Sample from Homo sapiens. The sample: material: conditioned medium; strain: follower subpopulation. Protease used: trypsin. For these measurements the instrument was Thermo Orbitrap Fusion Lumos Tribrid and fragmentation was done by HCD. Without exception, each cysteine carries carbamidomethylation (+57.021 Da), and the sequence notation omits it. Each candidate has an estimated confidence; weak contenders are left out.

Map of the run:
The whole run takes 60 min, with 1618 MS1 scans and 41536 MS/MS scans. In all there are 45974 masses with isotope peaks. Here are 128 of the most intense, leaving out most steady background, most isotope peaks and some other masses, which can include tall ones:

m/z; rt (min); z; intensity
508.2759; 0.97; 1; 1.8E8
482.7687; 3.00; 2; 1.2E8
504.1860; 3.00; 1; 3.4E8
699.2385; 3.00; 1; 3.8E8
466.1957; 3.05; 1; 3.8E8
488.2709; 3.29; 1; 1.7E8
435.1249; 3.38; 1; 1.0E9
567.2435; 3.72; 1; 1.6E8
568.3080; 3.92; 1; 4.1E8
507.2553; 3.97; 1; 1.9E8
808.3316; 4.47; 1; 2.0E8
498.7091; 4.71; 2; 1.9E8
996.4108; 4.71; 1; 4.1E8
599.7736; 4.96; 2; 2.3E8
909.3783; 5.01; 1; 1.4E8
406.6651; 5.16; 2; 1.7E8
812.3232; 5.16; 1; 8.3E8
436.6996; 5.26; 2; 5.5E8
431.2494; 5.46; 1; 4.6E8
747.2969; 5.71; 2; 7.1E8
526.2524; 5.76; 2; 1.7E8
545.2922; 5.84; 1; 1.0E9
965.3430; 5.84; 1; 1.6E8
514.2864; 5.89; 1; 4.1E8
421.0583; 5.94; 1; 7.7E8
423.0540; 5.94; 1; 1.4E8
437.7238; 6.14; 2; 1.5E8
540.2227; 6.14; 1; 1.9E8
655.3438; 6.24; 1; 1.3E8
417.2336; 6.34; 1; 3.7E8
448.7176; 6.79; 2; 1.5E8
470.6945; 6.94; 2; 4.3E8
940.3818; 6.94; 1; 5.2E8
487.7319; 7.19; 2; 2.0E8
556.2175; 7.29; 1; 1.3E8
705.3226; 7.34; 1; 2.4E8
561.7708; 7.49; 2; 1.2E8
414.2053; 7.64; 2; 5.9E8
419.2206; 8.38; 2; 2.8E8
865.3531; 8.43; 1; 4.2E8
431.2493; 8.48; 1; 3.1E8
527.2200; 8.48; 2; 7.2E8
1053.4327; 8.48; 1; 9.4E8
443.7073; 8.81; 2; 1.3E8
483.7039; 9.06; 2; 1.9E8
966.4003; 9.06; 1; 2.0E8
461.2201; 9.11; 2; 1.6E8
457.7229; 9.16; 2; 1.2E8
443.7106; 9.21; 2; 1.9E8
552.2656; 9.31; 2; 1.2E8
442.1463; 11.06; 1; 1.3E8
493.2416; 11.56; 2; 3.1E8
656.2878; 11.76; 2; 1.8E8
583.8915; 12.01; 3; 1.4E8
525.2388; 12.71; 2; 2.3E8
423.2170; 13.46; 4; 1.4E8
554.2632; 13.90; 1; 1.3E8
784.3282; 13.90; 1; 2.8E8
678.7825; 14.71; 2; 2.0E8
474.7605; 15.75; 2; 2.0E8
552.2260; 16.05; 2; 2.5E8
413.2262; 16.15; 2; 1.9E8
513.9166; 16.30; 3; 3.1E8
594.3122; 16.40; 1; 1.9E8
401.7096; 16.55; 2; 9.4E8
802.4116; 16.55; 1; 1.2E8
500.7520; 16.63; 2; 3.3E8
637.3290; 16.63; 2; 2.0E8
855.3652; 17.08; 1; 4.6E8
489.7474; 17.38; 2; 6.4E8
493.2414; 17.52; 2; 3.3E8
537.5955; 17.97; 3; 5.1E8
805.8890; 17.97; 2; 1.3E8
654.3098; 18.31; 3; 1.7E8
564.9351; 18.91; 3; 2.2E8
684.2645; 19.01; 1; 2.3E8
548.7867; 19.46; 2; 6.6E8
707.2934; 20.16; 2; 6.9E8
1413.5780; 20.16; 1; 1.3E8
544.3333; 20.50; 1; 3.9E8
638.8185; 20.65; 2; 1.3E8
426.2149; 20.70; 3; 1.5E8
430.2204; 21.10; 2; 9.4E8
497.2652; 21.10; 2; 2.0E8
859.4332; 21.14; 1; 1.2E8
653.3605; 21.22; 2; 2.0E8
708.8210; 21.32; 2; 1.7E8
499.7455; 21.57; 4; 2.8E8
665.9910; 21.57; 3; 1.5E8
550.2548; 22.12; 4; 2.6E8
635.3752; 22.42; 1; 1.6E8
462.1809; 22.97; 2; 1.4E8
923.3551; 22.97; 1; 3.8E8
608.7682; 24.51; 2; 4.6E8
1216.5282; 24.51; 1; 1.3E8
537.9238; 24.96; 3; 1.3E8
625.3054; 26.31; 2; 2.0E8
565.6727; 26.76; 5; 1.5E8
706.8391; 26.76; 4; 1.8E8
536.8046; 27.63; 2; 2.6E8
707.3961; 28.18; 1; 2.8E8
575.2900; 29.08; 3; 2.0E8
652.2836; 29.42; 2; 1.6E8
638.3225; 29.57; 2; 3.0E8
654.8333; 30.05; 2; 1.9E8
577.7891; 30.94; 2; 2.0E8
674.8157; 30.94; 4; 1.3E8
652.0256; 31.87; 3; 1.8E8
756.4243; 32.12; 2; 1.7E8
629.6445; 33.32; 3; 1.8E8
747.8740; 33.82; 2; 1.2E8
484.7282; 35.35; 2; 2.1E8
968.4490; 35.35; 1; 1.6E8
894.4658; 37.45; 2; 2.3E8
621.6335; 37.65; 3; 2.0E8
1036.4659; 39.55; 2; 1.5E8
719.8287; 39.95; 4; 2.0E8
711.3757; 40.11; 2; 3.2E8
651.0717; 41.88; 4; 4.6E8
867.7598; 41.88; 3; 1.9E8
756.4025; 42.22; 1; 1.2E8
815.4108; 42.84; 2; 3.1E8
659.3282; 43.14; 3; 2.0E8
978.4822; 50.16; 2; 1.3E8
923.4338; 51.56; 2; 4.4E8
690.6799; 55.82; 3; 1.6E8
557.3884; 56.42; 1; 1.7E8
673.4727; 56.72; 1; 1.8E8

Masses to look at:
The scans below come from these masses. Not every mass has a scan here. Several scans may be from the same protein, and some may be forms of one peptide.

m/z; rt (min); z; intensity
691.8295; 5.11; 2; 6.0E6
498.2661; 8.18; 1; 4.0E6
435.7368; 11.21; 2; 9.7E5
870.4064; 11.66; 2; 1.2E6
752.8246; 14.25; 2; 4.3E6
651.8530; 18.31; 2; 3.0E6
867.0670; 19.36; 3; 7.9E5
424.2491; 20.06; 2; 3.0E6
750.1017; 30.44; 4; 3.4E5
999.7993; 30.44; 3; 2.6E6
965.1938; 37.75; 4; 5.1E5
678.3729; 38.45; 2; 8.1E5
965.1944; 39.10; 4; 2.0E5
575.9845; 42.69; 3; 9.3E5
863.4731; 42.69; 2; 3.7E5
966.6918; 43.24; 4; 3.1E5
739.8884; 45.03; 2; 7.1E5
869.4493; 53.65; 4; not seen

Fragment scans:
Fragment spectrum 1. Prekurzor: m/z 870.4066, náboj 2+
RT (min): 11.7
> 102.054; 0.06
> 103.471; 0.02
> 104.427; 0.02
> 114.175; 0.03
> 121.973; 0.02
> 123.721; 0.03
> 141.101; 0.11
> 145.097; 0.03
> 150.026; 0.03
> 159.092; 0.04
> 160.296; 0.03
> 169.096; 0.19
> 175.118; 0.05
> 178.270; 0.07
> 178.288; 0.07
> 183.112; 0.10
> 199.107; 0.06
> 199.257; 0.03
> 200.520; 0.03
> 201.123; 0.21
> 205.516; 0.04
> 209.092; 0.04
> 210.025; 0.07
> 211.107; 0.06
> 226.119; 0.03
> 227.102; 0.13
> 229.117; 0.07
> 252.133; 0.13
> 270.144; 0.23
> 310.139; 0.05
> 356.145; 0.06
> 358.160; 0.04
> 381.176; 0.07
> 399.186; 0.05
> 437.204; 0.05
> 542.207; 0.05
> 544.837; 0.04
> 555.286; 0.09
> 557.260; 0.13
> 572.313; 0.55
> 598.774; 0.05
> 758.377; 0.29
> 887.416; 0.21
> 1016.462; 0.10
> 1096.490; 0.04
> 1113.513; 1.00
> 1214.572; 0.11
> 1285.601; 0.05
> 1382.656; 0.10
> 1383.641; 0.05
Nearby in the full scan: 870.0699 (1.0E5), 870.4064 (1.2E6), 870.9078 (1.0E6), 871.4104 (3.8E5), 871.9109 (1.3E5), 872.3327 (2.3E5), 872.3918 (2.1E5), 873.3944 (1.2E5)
Peak annotations: y1 +R 175.118, y5 572.313, y7 +GE 758.377, y8 +E 887.416, y9 +E 1016.462, y10 +P 1113.513, y10 2+ 557.260, y11 +T 1214.572, y12 +A 1285.601, y13 +P 1382.656, b2 +EV 229.117, b3 +E 358.160, y5-NH3 555.286, y10-NH3 1096.490, y11-H2O 2+ 598.774, b2-H2O 211.107, b4-H2O 437.204, a1 102.054, a2 201.123, int. PA-CO 141.101, int. PA 169.096, int. TP 199.107, int. EP-H2O 209.092, int. EP 227.102, int. PAT-H2O 252.133, int. PAT 270.144, int. PEE 356.145, int. EPAT 399.186, int. PEEGE 542.207
Peptide call: EVEPATPEEGEPATQR
P(correct): 99%
Other contenders: none close

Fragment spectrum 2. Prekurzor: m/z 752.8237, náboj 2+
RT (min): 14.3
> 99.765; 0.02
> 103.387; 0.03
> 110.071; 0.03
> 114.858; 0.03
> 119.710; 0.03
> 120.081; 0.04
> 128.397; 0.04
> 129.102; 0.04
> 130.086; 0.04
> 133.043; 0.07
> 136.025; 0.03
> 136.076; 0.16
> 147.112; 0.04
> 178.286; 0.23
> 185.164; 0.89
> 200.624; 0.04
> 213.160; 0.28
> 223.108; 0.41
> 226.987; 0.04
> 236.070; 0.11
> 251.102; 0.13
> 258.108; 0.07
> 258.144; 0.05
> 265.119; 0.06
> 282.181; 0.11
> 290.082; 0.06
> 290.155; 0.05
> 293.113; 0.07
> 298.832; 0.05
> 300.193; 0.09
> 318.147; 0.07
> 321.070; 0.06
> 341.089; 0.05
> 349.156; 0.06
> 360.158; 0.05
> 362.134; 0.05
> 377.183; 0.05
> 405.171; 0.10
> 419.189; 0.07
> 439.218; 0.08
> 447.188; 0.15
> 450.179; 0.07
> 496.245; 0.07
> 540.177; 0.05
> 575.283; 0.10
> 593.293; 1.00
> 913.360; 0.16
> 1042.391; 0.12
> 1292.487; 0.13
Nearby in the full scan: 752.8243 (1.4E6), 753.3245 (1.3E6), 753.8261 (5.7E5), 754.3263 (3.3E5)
Peak annotations: y1 +K 147.112, y3 +YE 439.218, y4 +G 496.245, y5 +P 593.293, y7 +CC 913.360, y8 +E 1042.391, y10 +SY 1292.487, b2 +VI 213.160, b3 +S 300.193, y1-H2O 129.102, y1-NH3 130.086, y2-H2O 258.144, y5-H2O 575.283, b3-H2O 282.181, a2 185.164, int. SY-CO 223.108, int. SY 251.102, int. YE-CO 265.119, int. EC 290.082, int. YE 293.113, int. PGY 318.147, int. CC 321.070, int. PGYE 447.188, int. SYEC 540.177, imm(C(cam)) 133.043, imm(Y) 136.076
Peptide call: VISYECCPGYEK
P(correct): 99%
Other contenders: none close

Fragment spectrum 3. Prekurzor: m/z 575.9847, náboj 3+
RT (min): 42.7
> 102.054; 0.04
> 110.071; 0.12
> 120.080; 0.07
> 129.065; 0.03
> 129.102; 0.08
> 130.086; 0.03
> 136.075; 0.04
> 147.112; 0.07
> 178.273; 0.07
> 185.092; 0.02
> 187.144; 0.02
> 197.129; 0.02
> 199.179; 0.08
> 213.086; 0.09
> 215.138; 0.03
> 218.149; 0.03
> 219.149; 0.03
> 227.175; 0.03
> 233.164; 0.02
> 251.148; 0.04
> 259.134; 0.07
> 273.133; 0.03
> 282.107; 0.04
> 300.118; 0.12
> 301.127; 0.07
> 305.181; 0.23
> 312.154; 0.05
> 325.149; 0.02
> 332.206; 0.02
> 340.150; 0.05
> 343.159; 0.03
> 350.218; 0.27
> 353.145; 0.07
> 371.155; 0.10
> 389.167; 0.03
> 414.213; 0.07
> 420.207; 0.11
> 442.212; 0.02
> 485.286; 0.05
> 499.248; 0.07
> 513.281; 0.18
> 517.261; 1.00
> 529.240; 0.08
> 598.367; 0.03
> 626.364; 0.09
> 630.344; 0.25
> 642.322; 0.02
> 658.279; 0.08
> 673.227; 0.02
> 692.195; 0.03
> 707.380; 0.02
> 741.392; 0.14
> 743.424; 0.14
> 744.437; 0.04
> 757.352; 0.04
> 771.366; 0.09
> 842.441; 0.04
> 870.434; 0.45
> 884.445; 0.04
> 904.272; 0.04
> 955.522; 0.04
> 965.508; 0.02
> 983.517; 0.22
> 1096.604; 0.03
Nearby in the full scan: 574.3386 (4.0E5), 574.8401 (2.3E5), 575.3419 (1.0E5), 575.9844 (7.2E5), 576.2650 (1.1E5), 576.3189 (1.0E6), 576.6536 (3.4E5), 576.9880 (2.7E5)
Peak annotations: y1 +K 147.112, y2 +A 218.149, y3 +S 305.181, y4 +D 420.207, y5 +P 517.261, y5 2+ 259.134, y6 +I 630.344, y7 +L 743.424, b3 +VIH 350.218, b4 +Y 513.281, b5 +I 626.364, b6 +D 741.392, b7 +E 870.434, b8 +L 983.517, b9 +L 1096.604, y1-H2O 129.102, y1-NH3 130.086, y5-H2O 499.248, b3-H2O 332.206, b8-H2O 965.508, a4 485.286, a5 598.367, a7 842.441, a8 955.522, int. PD-CO 185.092, int. LL-CO 199.179, int. PD 213.086, int. LL 227.175, int. IH 251.148, int. HY-CO 273.133, int. PDS-H2O 282.107, int. PDS 300.118, int. HY 301.127, int. PDSA 371.155, int. IHY 414.213, int. HYID 529.240, imm(E) 102.054, imm(H) 110.071, imm(Y) 136.075
Peptide call: VIHYIDELLIPDSAK
P(correct): 99%
Other contenders: none close

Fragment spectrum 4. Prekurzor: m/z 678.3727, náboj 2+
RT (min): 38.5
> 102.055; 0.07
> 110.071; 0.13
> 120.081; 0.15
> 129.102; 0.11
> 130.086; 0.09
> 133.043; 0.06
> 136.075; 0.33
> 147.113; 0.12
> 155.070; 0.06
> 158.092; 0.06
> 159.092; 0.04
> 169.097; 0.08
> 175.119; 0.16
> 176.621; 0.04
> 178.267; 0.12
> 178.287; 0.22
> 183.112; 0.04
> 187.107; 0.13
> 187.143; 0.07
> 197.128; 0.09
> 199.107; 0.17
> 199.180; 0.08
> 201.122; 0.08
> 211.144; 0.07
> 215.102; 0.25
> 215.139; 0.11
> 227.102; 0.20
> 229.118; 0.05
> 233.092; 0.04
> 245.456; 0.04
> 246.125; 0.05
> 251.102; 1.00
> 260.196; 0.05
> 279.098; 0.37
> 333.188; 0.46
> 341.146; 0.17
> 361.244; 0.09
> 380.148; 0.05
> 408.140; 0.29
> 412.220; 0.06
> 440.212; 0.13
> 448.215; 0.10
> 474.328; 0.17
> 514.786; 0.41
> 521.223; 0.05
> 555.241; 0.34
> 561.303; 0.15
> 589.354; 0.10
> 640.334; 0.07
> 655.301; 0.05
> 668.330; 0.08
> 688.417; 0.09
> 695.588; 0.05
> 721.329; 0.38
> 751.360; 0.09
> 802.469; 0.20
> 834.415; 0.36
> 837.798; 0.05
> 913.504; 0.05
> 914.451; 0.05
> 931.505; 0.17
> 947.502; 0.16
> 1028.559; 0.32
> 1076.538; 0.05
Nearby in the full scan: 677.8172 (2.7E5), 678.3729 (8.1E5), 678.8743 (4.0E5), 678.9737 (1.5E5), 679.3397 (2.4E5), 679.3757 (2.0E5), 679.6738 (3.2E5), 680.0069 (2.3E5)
Peak annotations: y1 +K 147.113, y2 +L 260.196, y3 +T 361.244, y4 +I 474.328, y5 +D 589.354, y6 +V 688.417, y7 +N 802.469, y8 +E 931.505, y9 +P 1028.559, y9 2+ 514.786, b2 +VD 215.102, b6 668.330, y1-H2O 129.102, y1-NH3 130.086, y8-H2O 913.504, a2 187.107, int. PEN 341.146, int. PENV 440.212, int. PENVD 555.241, imm(E) 102.055
Peptide call: VDIPENVDITLK
P(correct): 99%
Other contenders: none close

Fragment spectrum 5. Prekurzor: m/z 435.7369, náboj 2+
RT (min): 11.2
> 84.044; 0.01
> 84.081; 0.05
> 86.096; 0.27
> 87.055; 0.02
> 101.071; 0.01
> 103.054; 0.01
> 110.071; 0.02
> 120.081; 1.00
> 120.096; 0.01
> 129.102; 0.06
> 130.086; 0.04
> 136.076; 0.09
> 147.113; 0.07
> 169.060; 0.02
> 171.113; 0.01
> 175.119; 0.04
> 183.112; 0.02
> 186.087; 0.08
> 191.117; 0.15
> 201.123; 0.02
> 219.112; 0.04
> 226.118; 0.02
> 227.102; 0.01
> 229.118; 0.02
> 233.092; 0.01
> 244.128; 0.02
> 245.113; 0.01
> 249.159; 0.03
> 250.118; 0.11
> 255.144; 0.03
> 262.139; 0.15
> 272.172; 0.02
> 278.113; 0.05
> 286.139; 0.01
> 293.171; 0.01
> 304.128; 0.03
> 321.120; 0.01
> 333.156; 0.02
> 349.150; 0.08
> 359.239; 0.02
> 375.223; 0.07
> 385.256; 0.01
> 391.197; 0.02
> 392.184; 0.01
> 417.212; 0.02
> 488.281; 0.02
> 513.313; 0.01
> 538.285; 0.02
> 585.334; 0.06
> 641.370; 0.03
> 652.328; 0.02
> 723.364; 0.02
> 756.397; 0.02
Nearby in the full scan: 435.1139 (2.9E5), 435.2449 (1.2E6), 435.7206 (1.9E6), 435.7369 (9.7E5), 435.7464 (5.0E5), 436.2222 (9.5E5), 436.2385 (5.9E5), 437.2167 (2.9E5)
Peak annotations: y1 +R 175.119, y3 +AL 359.239, y4 +E 488.281, y5 +P 585.334, y5 2+ 293.171, b2 +LG 171.113, b3 +D 286.139, imm(E-H2O) 84.044, imm(L/I) 86.096
Peptide call: LGDPEALR
P(correct): 65%
Other contenders: none close

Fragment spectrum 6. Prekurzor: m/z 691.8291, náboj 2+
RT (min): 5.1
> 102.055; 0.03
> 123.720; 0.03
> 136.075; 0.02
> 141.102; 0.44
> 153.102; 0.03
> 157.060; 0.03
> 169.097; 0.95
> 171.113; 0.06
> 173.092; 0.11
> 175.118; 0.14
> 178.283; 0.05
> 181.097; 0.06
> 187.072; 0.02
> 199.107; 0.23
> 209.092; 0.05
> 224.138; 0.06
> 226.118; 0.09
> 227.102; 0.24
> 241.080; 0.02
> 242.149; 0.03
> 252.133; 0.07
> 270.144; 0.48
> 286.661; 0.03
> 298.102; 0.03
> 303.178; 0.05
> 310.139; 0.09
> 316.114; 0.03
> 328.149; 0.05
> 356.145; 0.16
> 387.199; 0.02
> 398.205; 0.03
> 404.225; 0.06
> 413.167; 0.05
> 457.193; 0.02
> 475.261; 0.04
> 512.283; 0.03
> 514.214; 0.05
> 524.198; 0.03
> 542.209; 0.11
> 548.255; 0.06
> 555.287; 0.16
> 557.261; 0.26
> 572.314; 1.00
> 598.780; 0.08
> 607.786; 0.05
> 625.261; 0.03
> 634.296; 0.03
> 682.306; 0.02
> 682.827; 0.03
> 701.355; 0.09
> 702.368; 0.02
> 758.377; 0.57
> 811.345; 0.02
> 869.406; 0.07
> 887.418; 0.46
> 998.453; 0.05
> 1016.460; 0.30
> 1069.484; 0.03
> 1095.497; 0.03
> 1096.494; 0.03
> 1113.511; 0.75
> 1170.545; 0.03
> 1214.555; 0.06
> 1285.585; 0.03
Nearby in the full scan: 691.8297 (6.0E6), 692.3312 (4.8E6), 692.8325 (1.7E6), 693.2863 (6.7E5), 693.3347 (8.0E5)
Relative to scan 1, this peptide measures about 357.15 Da lighter. Recurring here: that scan's y1, y5, y7, y8, y9, y10, y10 2+ and y11.
Peak annotations: y1 +R 175.118, y2 +Q 303.178, y3 +T 404.225, y4 +A 475.261, y5 +P 572.314, y6 +E 701.355, y7 +G 758.377, y8 +E 887.418, y9 +E 1016.460, y10 +P 1113.511, y10 2+ 557.261, y11 +T 1214.555, y11 2+ 607.786, b2 +PA 169.097, b3 +T 270.144, b7 682.306, b8 +E 811.345, y3-NH3 387.199, y5-NH3 555.287, y8-H2O 869.406, y9-H2O 998.453, y10-H2O 1095.497, y10-NH3 1096.494, y10-H2O 2+ 548.255, y11-H2O 2+ 598.780, y12-H2O 2+ 634.296, b3-H2O 252.133, a2 141.102, a3 242.149, precursor-H2O 2+ 682.827, int. TP-CO 171.113, int. AT 173.092, int. TP-H2O 181.097, int. EG 187.072, int. TP 199.107, int. PE-H2O 209.092, int. PE 227.102, int. EEG-H2O 298.102, int. TPE-H2O 310.139, int. EEG 316.114, int. TPE 328.149, int. PEE 356.145, int. PATQ 398.205, int. PEEG 413.167, int. TPEE 457.193, int. PEEGE 542.209, imm(E) 102.055
Peptide call: PATPEEGEPATQR
P(correct): 99%
Other contenders: none close

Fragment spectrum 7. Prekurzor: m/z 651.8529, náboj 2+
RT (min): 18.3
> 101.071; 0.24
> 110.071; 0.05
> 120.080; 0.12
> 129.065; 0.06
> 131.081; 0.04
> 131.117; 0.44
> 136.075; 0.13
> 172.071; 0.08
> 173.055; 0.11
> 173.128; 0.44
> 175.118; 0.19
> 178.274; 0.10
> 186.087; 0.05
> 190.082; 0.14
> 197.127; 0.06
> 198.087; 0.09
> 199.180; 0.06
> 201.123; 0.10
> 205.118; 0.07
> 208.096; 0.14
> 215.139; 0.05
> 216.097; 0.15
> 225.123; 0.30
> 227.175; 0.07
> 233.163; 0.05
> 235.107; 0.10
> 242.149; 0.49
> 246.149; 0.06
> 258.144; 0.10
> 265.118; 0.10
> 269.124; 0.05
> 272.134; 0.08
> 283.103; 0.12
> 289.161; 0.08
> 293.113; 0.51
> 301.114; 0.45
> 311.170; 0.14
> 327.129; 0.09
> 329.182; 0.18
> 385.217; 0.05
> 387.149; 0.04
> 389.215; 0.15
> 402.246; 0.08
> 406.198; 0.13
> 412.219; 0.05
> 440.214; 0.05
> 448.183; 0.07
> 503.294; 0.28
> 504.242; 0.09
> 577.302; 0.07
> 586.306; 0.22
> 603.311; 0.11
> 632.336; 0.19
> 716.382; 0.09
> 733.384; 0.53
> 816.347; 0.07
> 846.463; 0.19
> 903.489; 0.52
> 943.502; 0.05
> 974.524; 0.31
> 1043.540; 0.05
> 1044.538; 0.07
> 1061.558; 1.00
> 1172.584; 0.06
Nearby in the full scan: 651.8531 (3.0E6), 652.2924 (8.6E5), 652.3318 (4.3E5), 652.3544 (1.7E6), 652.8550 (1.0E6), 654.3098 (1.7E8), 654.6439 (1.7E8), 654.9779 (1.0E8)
Peak annotations: y1 +R 175.118, y2 +N 289.161, y3 +L 402.246, y4 +T 503.294, y5 +E 632.336, y6 +T 733.384, y7 +L 846.463, y8 +G 903.489, y9 +A 974.524, y10 +S 1061.558, b2 +IQ 242.149, b3 +S 329.182, y2-NH3 272.134, y3-NH3 385.217, y10-H2O 1043.540, y10-NH3 1044.538, y11-NH3 1172.584, y11-H2O 2+ 586.306, b2-NH3 225.123, b3-H2O 311.170, b5-NH3 440.214, int. AG 129.065, int. LT-H2O 197.127, int. QS-H2O 198.087, int. LT 215.139, int. QS 216.097, imm(Q) 101.071
Peptide call: IQSAGLTETLNR
P(correct): 99%
Other contenders: none close

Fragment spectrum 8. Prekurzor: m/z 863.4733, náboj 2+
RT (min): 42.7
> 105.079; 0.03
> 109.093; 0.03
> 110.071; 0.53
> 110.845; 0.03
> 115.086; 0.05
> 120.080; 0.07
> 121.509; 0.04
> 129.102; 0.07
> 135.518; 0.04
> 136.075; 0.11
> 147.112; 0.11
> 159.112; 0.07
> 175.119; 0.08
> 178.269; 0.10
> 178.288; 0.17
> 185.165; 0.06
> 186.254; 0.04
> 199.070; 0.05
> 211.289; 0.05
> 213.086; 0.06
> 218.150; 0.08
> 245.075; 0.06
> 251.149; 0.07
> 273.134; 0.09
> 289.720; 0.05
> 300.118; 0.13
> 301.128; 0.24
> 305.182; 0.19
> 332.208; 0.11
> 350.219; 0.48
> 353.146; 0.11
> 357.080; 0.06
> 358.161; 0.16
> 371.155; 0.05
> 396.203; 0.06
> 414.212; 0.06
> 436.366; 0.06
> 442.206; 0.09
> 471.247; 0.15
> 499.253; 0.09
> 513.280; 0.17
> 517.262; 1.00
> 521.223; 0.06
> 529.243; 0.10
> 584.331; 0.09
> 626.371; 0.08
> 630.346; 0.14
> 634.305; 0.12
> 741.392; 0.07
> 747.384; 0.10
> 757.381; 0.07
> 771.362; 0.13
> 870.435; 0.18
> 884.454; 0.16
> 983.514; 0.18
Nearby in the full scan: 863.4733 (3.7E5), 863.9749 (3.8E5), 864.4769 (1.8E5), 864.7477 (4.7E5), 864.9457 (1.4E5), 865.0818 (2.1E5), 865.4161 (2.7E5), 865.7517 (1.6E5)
The same neutral mass as scan 3, at another charge and at about the same time. Shared peaks include scan 3's b6, b7, b8, y1, y2, y3, y5 and y6.
Peak annotations: y1 +K 147.112, y2 +A 218.150, y3 +S 305.182, y5 +PD 517.262, y6 +I 630.346, b3 +VIH 350.219, b4 +Y 513.280, b5 +I 626.371, b6 +D 741.392, b7 +E 870.435, b8 +L 983.514, y1-H2O 129.102, y5-H2O 499.253, b3-H2O 332.208, a2 185.165, int. PD 213.086, int. DE 245.075, int. IH 251.149, int. HY-CO 273.134, int. PDS 300.118, int. HY 301.128, int. IDE 358.161, int. PDSA 371.155, int. IHY 414.212, int. IDEL 471.247, int. YIDE 521.223, int. HYID 529.243, imm(H) 110.071, imm(Y) 136.075
Peptide call: VIHYIDELLIPDSAK
P(correct): 99%
Other contenders: none close

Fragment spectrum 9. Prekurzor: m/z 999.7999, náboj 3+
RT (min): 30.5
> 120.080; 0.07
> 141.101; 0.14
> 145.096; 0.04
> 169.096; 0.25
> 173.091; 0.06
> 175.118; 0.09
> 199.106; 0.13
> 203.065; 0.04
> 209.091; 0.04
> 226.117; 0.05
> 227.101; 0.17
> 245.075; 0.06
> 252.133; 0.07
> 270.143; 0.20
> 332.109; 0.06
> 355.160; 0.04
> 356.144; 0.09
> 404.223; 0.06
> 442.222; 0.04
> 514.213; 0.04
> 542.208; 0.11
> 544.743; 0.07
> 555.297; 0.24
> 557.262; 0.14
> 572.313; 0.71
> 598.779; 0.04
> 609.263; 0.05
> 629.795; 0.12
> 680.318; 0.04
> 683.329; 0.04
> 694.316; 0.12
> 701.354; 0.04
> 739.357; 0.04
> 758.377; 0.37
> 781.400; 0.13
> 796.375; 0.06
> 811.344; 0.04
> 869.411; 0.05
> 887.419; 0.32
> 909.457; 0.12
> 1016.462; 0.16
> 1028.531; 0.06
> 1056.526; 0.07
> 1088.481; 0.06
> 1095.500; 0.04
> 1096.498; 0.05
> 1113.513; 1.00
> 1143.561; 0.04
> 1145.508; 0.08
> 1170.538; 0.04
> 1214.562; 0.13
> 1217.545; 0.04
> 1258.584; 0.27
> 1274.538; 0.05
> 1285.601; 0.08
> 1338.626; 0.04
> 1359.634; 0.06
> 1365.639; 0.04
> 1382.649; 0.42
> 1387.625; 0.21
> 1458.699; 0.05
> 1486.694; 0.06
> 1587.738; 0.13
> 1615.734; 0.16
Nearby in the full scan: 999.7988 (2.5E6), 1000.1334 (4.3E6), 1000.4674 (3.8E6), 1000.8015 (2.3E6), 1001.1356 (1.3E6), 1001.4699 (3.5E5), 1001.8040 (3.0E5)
Compared with scan 1, this peptide measures about 1257.58 Da heavier. Shared peaks include that scan's y7, y8, y9, y10, y10 2+, y11, y12 and y13. Shifted by that mass: that scan's b2 to 1486.694 (b13 here), b3 to 1615.734 (b14 here).
Peak annotations: y1 +R 175.118, y3 +TQ 404.223, y5 +PA 572.313, y6 +E 701.354, y7 +G 758.377, y8 +E 887.419, y9 +E 1016.462, y10 +P 1113.513, y10 2+ 557.262, y11 +T 1214.562, y12 +A 1285.601, y13 +P 1382.649, b7 781.400, b8 +Q 909.457, b9 +F 1056.526, b10 +S 1143.561, b11 +D 1258.584, b11 2+ 629.795, b12 +E 1387.625, b12 2+ 694.316, b13 +V 1486.694, b14 +E 1615.734, y8-H2O 869.411, y10-H2O 1095.500, y11-H2O 2+ 598.779, a9 1028.531, a12 1359.634, a13 1458.699, a14 1587.738, int. PA-CO 141.101, int. AT-CO 145.096, int. PA 169.096, int. AT 173.091, int. TP 199.106, int. SD 203.065, int. PE-H2O 209.091, int. PE 227.101, int. DE 245.075, int. PAT-H2O 252.133, int. PAT 270.143, int. SDE 332.109, int. PEQ 355.160, int. PEE 356.144, int. GPMR 442.222, int. PEEGE 542.208, int. PMRPEQ 739.357, imm(F) 120.080
Peptide call: IGPMRPEQFSDEVEPATPEEGEPATQR
P(correct): 99%
Other contenders: none close

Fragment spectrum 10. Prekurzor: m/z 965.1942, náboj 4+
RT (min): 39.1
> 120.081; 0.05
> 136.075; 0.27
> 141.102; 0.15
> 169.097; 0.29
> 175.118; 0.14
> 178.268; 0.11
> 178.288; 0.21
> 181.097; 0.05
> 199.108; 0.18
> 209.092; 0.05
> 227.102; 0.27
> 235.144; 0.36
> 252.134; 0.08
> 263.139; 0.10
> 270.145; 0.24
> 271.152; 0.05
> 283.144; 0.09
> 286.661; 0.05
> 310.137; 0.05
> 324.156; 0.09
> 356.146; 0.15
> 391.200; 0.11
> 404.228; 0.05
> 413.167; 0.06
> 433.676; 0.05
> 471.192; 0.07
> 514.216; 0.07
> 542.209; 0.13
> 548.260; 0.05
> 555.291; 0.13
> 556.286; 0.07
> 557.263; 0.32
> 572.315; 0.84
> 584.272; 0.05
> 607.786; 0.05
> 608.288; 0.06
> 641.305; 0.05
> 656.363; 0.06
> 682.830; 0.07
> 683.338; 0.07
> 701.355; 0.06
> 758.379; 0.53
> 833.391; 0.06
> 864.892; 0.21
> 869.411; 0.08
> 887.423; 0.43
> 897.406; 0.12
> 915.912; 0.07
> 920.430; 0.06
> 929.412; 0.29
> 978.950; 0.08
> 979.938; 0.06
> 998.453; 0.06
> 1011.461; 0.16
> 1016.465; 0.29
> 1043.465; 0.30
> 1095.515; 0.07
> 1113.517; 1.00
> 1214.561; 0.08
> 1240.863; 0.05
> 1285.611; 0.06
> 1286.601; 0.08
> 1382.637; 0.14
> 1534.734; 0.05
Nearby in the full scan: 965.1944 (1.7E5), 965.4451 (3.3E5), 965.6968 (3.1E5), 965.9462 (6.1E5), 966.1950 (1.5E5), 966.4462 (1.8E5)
Peak annotations: y1 +R 175.118, y3 +TQ 404.228, y5 +PA 572.315, y5 2+ 286.661, y6 +E 701.355, y7 +G 758.379, y8 +E 887.423, y9 +E 1016.465, y10 +P 1113.517, y10 2+ 557.263, y11 +T 1214.561, y11 2+ 607.786, y12 +A 1285.611, b2 +YV 263.139, b3 +Q 391.200, y5-NH3 555.291, y8-H2O 869.411, y9-H2O 998.453, y10-H2O 1095.515, y10-H2O 2+ 548.260, y13-H2O 2+ 682.830, a2 235.144, precursor 3+ 1286.601, int. PA-CO 141.102, int. PA 169.097, int. TP-H2O 181.097, int. TP 199.108, int. PE-H2O 209.092, int. PE 227.102, int. PAT-H2O 252.134, int. PAT 270.145, int. PPE 324.156, int. PEE 356.146, int. PEEG 413.167, int. PPEM(+15.99) 471.192, int. PEEGE 542.209, int. PPEM(+15.99)I 584.272, imm(F) 120.081, imm(Y) 136.075, y11 2+ isotope 608.288
Peptide call: YVQPPEM(+15.99)IGPMRPEQFSDEVEPATPEEGEPATQR
P(correct): 45%
Other contenders: YVQPPEMIGPM(+15.99)RPEQFSDEVEPATPEEGEPATQR (confidence 45%)
The doubt is over which residue is modified.

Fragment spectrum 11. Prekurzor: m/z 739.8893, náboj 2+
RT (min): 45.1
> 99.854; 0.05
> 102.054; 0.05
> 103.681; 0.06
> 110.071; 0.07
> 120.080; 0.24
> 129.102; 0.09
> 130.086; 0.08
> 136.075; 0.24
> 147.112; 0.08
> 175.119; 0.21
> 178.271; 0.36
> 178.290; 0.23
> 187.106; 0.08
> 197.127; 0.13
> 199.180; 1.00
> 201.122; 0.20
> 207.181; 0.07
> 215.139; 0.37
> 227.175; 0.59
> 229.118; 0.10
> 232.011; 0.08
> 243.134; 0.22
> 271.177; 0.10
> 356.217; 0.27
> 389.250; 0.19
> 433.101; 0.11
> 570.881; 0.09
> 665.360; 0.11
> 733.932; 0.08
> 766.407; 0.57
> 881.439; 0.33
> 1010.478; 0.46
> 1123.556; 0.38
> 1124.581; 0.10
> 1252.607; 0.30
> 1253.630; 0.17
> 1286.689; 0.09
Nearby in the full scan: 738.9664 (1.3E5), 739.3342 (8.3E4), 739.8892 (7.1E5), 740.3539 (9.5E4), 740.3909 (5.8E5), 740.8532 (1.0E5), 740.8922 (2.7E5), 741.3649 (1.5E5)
Peak annotations: y1 +R 175.119, y3 +TL 389.250, y5 +FE 665.360, y6 +T 766.407, y7 +D 881.439, y8 +E 1010.478, y9 +I 1123.556, y10 +E 1252.607, b2 +II 227.175, b3 +E 356.217, y2-NH3 271.177, a2 199.180, int. TL-H2O 197.127, int. TL 215.139, int. IE 243.134, imm(E) 102.054, imm(F) 120.080
Peptide call: IIEIEDTFETLR
P(correct): 99%
Other contenders: none close

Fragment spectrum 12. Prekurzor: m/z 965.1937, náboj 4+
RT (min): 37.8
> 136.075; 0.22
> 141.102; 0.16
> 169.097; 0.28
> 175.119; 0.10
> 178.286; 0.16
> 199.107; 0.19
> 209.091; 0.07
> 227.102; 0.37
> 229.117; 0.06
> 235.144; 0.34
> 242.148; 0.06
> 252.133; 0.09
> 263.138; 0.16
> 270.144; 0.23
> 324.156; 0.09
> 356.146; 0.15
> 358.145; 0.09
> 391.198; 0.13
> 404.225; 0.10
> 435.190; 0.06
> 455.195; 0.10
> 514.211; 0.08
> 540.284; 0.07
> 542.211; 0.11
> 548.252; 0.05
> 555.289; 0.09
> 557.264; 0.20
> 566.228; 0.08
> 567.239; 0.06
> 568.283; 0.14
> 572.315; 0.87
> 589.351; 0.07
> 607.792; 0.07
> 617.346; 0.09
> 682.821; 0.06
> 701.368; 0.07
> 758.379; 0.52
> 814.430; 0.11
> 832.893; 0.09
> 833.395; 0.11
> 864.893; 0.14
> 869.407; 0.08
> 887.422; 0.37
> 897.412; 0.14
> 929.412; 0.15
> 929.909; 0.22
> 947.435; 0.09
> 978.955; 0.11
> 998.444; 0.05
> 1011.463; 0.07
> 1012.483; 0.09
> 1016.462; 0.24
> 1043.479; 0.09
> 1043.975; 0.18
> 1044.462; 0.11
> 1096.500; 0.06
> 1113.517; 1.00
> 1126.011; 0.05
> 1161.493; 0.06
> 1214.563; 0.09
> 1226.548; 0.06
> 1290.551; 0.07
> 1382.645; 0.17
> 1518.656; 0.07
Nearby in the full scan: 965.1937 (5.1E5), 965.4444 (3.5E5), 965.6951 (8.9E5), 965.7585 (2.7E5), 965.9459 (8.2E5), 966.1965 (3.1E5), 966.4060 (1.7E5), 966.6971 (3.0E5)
Peak annotations: y1 +R 175.119, y3 +TQ 404.225, y5 +PA 572.315, y7 +GE 758.379, y8 +E 887.422, y9 +E 1016.462, y10 +P 1113.517, y10 2+ 557.264, y11 +T 1214.563, y11 2+ 607.792, y13 +PA 1382.645, b2 +YV 263.138, b3 +Q 391.198, y5-NH3 555.289, y8-H2O 869.407, y9-H2O 998.444, y10-NH3 1096.500, y10-H2O 2+ 548.252, y13-H2O 2+ 682.821, b5-NH3 568.283, a2 235.144, int. PA-CO 141.102, int. PA 169.097, int. TP 199.107, int. PE-H2O 209.091, int. PE 227.102, int. EV 229.117, int. PAT-H2O 252.133, int. PAT 270.144, int. PPE 324.156, int. PEE 356.146, int. PEEGE 542.211, imm(Y) 136.075
Peptide call: YVQPPEM(+15.99)IGPMRPEQFSDEVEPATPEEGEPATQR
P(correct): 45%
Other contenders: YVQPPEMIGPM(+15.99)RPEQFSDEVEPATPEEGEPATQR (confidence 45%)
The doubt is over which residue is modified.

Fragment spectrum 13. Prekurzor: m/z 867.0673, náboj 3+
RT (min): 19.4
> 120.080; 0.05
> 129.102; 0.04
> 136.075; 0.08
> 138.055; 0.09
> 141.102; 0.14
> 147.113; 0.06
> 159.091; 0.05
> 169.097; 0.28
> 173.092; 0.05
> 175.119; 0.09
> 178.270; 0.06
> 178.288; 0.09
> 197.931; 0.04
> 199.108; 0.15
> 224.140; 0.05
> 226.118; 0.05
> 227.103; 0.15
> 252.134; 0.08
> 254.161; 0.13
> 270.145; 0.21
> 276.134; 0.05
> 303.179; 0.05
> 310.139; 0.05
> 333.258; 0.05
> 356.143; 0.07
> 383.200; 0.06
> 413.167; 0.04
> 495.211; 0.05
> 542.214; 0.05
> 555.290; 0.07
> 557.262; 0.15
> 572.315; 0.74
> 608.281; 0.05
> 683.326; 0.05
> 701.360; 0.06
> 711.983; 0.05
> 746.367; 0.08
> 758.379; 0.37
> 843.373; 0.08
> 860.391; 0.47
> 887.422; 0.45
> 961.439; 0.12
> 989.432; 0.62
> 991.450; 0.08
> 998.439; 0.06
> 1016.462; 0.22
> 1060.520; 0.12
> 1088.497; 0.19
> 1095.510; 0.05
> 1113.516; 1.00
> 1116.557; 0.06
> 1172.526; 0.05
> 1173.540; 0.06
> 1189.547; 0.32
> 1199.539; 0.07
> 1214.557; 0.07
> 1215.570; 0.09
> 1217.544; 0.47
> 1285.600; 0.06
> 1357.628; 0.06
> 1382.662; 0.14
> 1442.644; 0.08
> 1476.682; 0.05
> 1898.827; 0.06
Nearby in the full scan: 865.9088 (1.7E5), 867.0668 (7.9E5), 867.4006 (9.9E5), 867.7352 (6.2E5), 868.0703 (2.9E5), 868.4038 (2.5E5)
Compared with scan 9, the neutral mass is about 398.20 Da lighter. The peaks in common include scan 9's y7, y8, y9, y10, y10 2+, y11, y12 and y13. Shifted by that mass: that scan's b7 to 383.200 (b3 here), b11 to 860.391 (b7 here), b12 to 989.432 (b8 here), b13 to 1088.497 (b9 here), b14 to 1217.544 (b10 here).
Peak annotations: y1 +R 175.119, y2 +Q 303.179, y5 +PAT 572.315, y6 +E 701.360, y7 +G 758.379, y8 +E 887.422, y9 +E 1016.462, y10 +P 1113.516, y10 2+ 557.262, y11 +T 1214.557, y12 +A 1285.600, y13 +P 1382.662, b2 +RP 254.161, b3 +E 383.200, b7 860.391, b8 +E 989.432, b9 +V 1088.497, b10 +E 1217.544, b17 1898.827, y5-NH3 555.290, y10-H2O 1095.510, y13-NH3 2+ 683.326, b7-NH3 843.373, b10-H2O 1199.539, a8 961.439, a10 1189.547, int. PA-CO 141.102, int. PA 169.097, int. AT 173.092, int. TP 199.108, int. PE 227.103, int. PAT-H2O 252.134, int. PAT 270.145, int. QF 276.134, int. PEE 356.143, int. PEEG 413.167, imm(F) 120.080, y11 isotope 1215.570
Peptide call: RPEQFSDEVEPATPEEGEPATQR
P(correct): 99%
Other contenders: none close

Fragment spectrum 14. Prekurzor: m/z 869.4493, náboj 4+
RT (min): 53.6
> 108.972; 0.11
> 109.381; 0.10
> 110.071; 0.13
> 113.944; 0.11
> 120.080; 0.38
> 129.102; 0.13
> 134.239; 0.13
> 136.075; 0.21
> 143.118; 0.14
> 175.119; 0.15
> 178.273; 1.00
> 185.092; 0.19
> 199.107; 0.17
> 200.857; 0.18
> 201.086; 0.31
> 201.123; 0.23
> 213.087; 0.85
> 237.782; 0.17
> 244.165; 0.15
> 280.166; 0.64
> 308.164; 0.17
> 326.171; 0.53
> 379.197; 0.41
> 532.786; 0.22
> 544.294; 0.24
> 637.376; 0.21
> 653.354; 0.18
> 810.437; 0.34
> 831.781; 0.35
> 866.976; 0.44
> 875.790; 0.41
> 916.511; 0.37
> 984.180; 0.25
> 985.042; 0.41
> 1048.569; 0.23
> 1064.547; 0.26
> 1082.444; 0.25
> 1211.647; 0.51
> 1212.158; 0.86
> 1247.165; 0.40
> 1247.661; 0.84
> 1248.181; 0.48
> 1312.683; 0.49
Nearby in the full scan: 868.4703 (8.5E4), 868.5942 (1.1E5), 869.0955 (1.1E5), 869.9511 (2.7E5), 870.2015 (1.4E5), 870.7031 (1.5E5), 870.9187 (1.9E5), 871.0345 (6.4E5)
Peak annotations: y1 +R 175.119, y9 1064.547, y9 2+ 532.786, y11 2+ +LQ 653.354, y14 2+ +TNV 810.437, y15 2+ +I 866.976, y16 2+ +V 916.511, y17 2+ +H 985.042, y22 2+ 1211.647, y23 2+ +A 1247.165, y23 3+ 831.781, y24 2+ +M 1312.683, b3 +EPV 326.171, b3-H2O 308.164, b4-H2O 379.197, a2 199.107, imm(H) 110.071, y22 2+ isotope 1212.158, y23 2+ isotope 1247.661
Peptide call: EPVAEPDIMATN(-17.03)GVVHVITNVLQPPANRPQER
P(correct): 35%
Other contenders: none close

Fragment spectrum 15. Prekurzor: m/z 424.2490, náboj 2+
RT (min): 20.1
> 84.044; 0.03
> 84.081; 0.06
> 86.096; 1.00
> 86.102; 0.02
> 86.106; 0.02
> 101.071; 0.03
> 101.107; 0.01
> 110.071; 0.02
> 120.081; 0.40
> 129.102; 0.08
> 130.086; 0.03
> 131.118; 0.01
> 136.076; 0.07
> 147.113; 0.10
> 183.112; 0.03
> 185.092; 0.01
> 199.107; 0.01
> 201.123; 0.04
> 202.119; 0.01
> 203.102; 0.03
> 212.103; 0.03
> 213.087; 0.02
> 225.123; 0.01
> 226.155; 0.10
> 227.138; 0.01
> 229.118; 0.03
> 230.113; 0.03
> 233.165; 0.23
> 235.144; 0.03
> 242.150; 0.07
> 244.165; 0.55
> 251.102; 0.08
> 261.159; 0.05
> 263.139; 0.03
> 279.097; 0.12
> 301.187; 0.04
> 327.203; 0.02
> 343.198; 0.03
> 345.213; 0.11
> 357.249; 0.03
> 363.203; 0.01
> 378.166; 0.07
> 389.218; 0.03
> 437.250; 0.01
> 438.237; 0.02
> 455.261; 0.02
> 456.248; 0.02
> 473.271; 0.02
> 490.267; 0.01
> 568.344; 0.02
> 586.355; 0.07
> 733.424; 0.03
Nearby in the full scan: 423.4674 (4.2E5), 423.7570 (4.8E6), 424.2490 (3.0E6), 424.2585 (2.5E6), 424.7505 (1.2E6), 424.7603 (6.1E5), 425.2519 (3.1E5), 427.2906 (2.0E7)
Peak annotations: y1 +K 147.113, y2 +P 244.165, y3 +I 357.249, b2 +ID 229.118, y1-H2O 129.102, y1-NH3 130.086, y2-H2O 226.155, y2-NH3 227.138, a2 201.123, int. YV-CO 235.144, int. DY-CO 251.102, int. YV 263.139, int. DY 279.097, int. DYV 378.166, imm(K-NH3) 84.081, imm(L/I) 86.096, imm(K) 101.107, imm(Y) 136.076
Peptide call: IDYVIPK
P(correct): 85%
Other contenders: none close

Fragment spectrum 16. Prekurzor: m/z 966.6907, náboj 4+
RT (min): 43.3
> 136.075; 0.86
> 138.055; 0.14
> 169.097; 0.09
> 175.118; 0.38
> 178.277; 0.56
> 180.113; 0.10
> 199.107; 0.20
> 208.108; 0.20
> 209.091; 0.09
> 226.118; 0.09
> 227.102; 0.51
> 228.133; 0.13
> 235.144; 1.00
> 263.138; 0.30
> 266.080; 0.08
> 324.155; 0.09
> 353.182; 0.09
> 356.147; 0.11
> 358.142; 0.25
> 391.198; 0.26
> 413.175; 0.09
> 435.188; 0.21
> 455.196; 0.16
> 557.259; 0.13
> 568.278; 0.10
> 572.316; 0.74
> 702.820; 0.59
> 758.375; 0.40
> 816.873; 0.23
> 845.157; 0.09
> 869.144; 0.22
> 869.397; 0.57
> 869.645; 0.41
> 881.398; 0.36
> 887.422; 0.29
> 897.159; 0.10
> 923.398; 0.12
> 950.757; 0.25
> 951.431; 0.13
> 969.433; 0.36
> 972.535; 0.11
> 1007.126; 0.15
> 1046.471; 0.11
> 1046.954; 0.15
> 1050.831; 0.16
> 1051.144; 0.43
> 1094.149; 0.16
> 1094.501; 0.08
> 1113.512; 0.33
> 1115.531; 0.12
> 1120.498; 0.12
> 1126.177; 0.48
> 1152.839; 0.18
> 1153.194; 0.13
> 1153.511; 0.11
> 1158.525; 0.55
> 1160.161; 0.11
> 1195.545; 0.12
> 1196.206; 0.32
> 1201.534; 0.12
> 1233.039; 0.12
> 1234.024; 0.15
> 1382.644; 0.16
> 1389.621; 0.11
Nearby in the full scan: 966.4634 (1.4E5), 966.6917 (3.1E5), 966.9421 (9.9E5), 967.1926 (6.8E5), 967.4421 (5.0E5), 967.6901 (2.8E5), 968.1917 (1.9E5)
Peak annotations: y1 +R 175.118, y5 572.316, y7 +GE 758.375, y8 +E 887.422, y10 +PE 1113.512, y10 2+ 557.259, y13 +PAT 1382.644, y15 2+ +VE(+21.98) 816.873, y16 2+ +E 881.398, y22 2+ 1233.039, y26 3+ 969.433, y27 3+ +I 1007.126, y30 3+ +PEM 1126.177, y31 3+ +P 1158.525, y31 4+ 869.144, b2 +YV 263.138, b3 +Q 391.198, y8-H2O 869.397, y19-H2O 2+ 1046.954, b5-NH3 568.278, a2 235.144, int. PA 169.097, int. TP 199.107, int. PE-H2O 209.091, int. QP 226.118, int. PE 227.102, int. VQ 228.133, int. PPE 324.155, int. PEE 356.147, int. PEM 358.142, int. PPEM 455.196, imm(Y) 136.075
Peptide call: YVQPPEMIGPMRPEQFSDEVEPATPEEGEPATQR and a sodium ion in place of a proton (+21.982 Da), position not fixed by the fragments
P(correct): 40%
Other contenders: none close

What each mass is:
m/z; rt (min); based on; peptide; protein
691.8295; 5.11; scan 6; PATPEEGEPATQR; GAGE12G (or a close relative)
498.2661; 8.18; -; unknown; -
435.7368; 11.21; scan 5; LGDPEALR (uncertain); TGFBI, if the peptide is right
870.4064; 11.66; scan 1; EVEPATPEEGEPATQR; GAGE12G (or a close relative)
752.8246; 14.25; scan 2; VISYECCPGYEK; TGFBI
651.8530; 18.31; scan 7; IQSAGLTETLNR; TGFBI
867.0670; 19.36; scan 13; RPEQFSDEVEPATPEEGEPATQR; GAGE12G (or a close relative)
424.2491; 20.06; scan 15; IDYVIPK; MATR3
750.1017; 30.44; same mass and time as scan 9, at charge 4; IGPMRPEQFSDEVEPATPEEGEPATQR; GAGE12G (or a close relative)
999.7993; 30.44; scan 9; IGPMRPEQFSDEVEPATPEEGEPATQR; GAGE12G (or a close relative)
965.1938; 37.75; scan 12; YVQPPEM(+15.99)IGPMRPEQFSDEVEPATPEEGEPATQR (site uncertain); GAGE12G (or a close relative)
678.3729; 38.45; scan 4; VDIPENVDITLK; RPL9
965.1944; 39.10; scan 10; YVQPPEM(+15.99)IGPMRPEQFSDEVEPATPEEGEPATQR (site uncertain); GAGE12G (or a close relative)
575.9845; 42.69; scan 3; VIHYIDELLIPDSAK; TGFBI
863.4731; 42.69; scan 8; VIHYIDELLIPDSAK; TGFBI
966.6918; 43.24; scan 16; YVQPPEMIGPMRPEQFSDEVEPATPEEGEPATQR with a sodium ion in place of a proton (+21.982 Da) (unlocalised) (only a guess); GAGE12G (or a close relative), if the peptide is right
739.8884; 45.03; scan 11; IIEIEDTFETLR; TGFBI
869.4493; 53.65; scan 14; EPVAEPDIMATN(-17.03)GVVHVITNVLQPPANRPQER (only a guess); TGFBI, if the peptide is right

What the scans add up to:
- Scans 1, 6, 9, 10, 12 and 13: 5 peptides of G antigen 12G (GAGE12G, P0CL81). These scans cover residues 17-50 of its 117 residues. Each could also come from a close relative. Scan 16 may belong here too.
- Scans 2, 3, 7, 8 and 11: 4 peptides of Transforming growth factor-beta-induced protein ig-h3 (TGFBI, Q15582). These scans cover residues 79-90, 246-257, 363-377 and 522-533 of its 683 residues. Scans 5 and 14 may belong here too.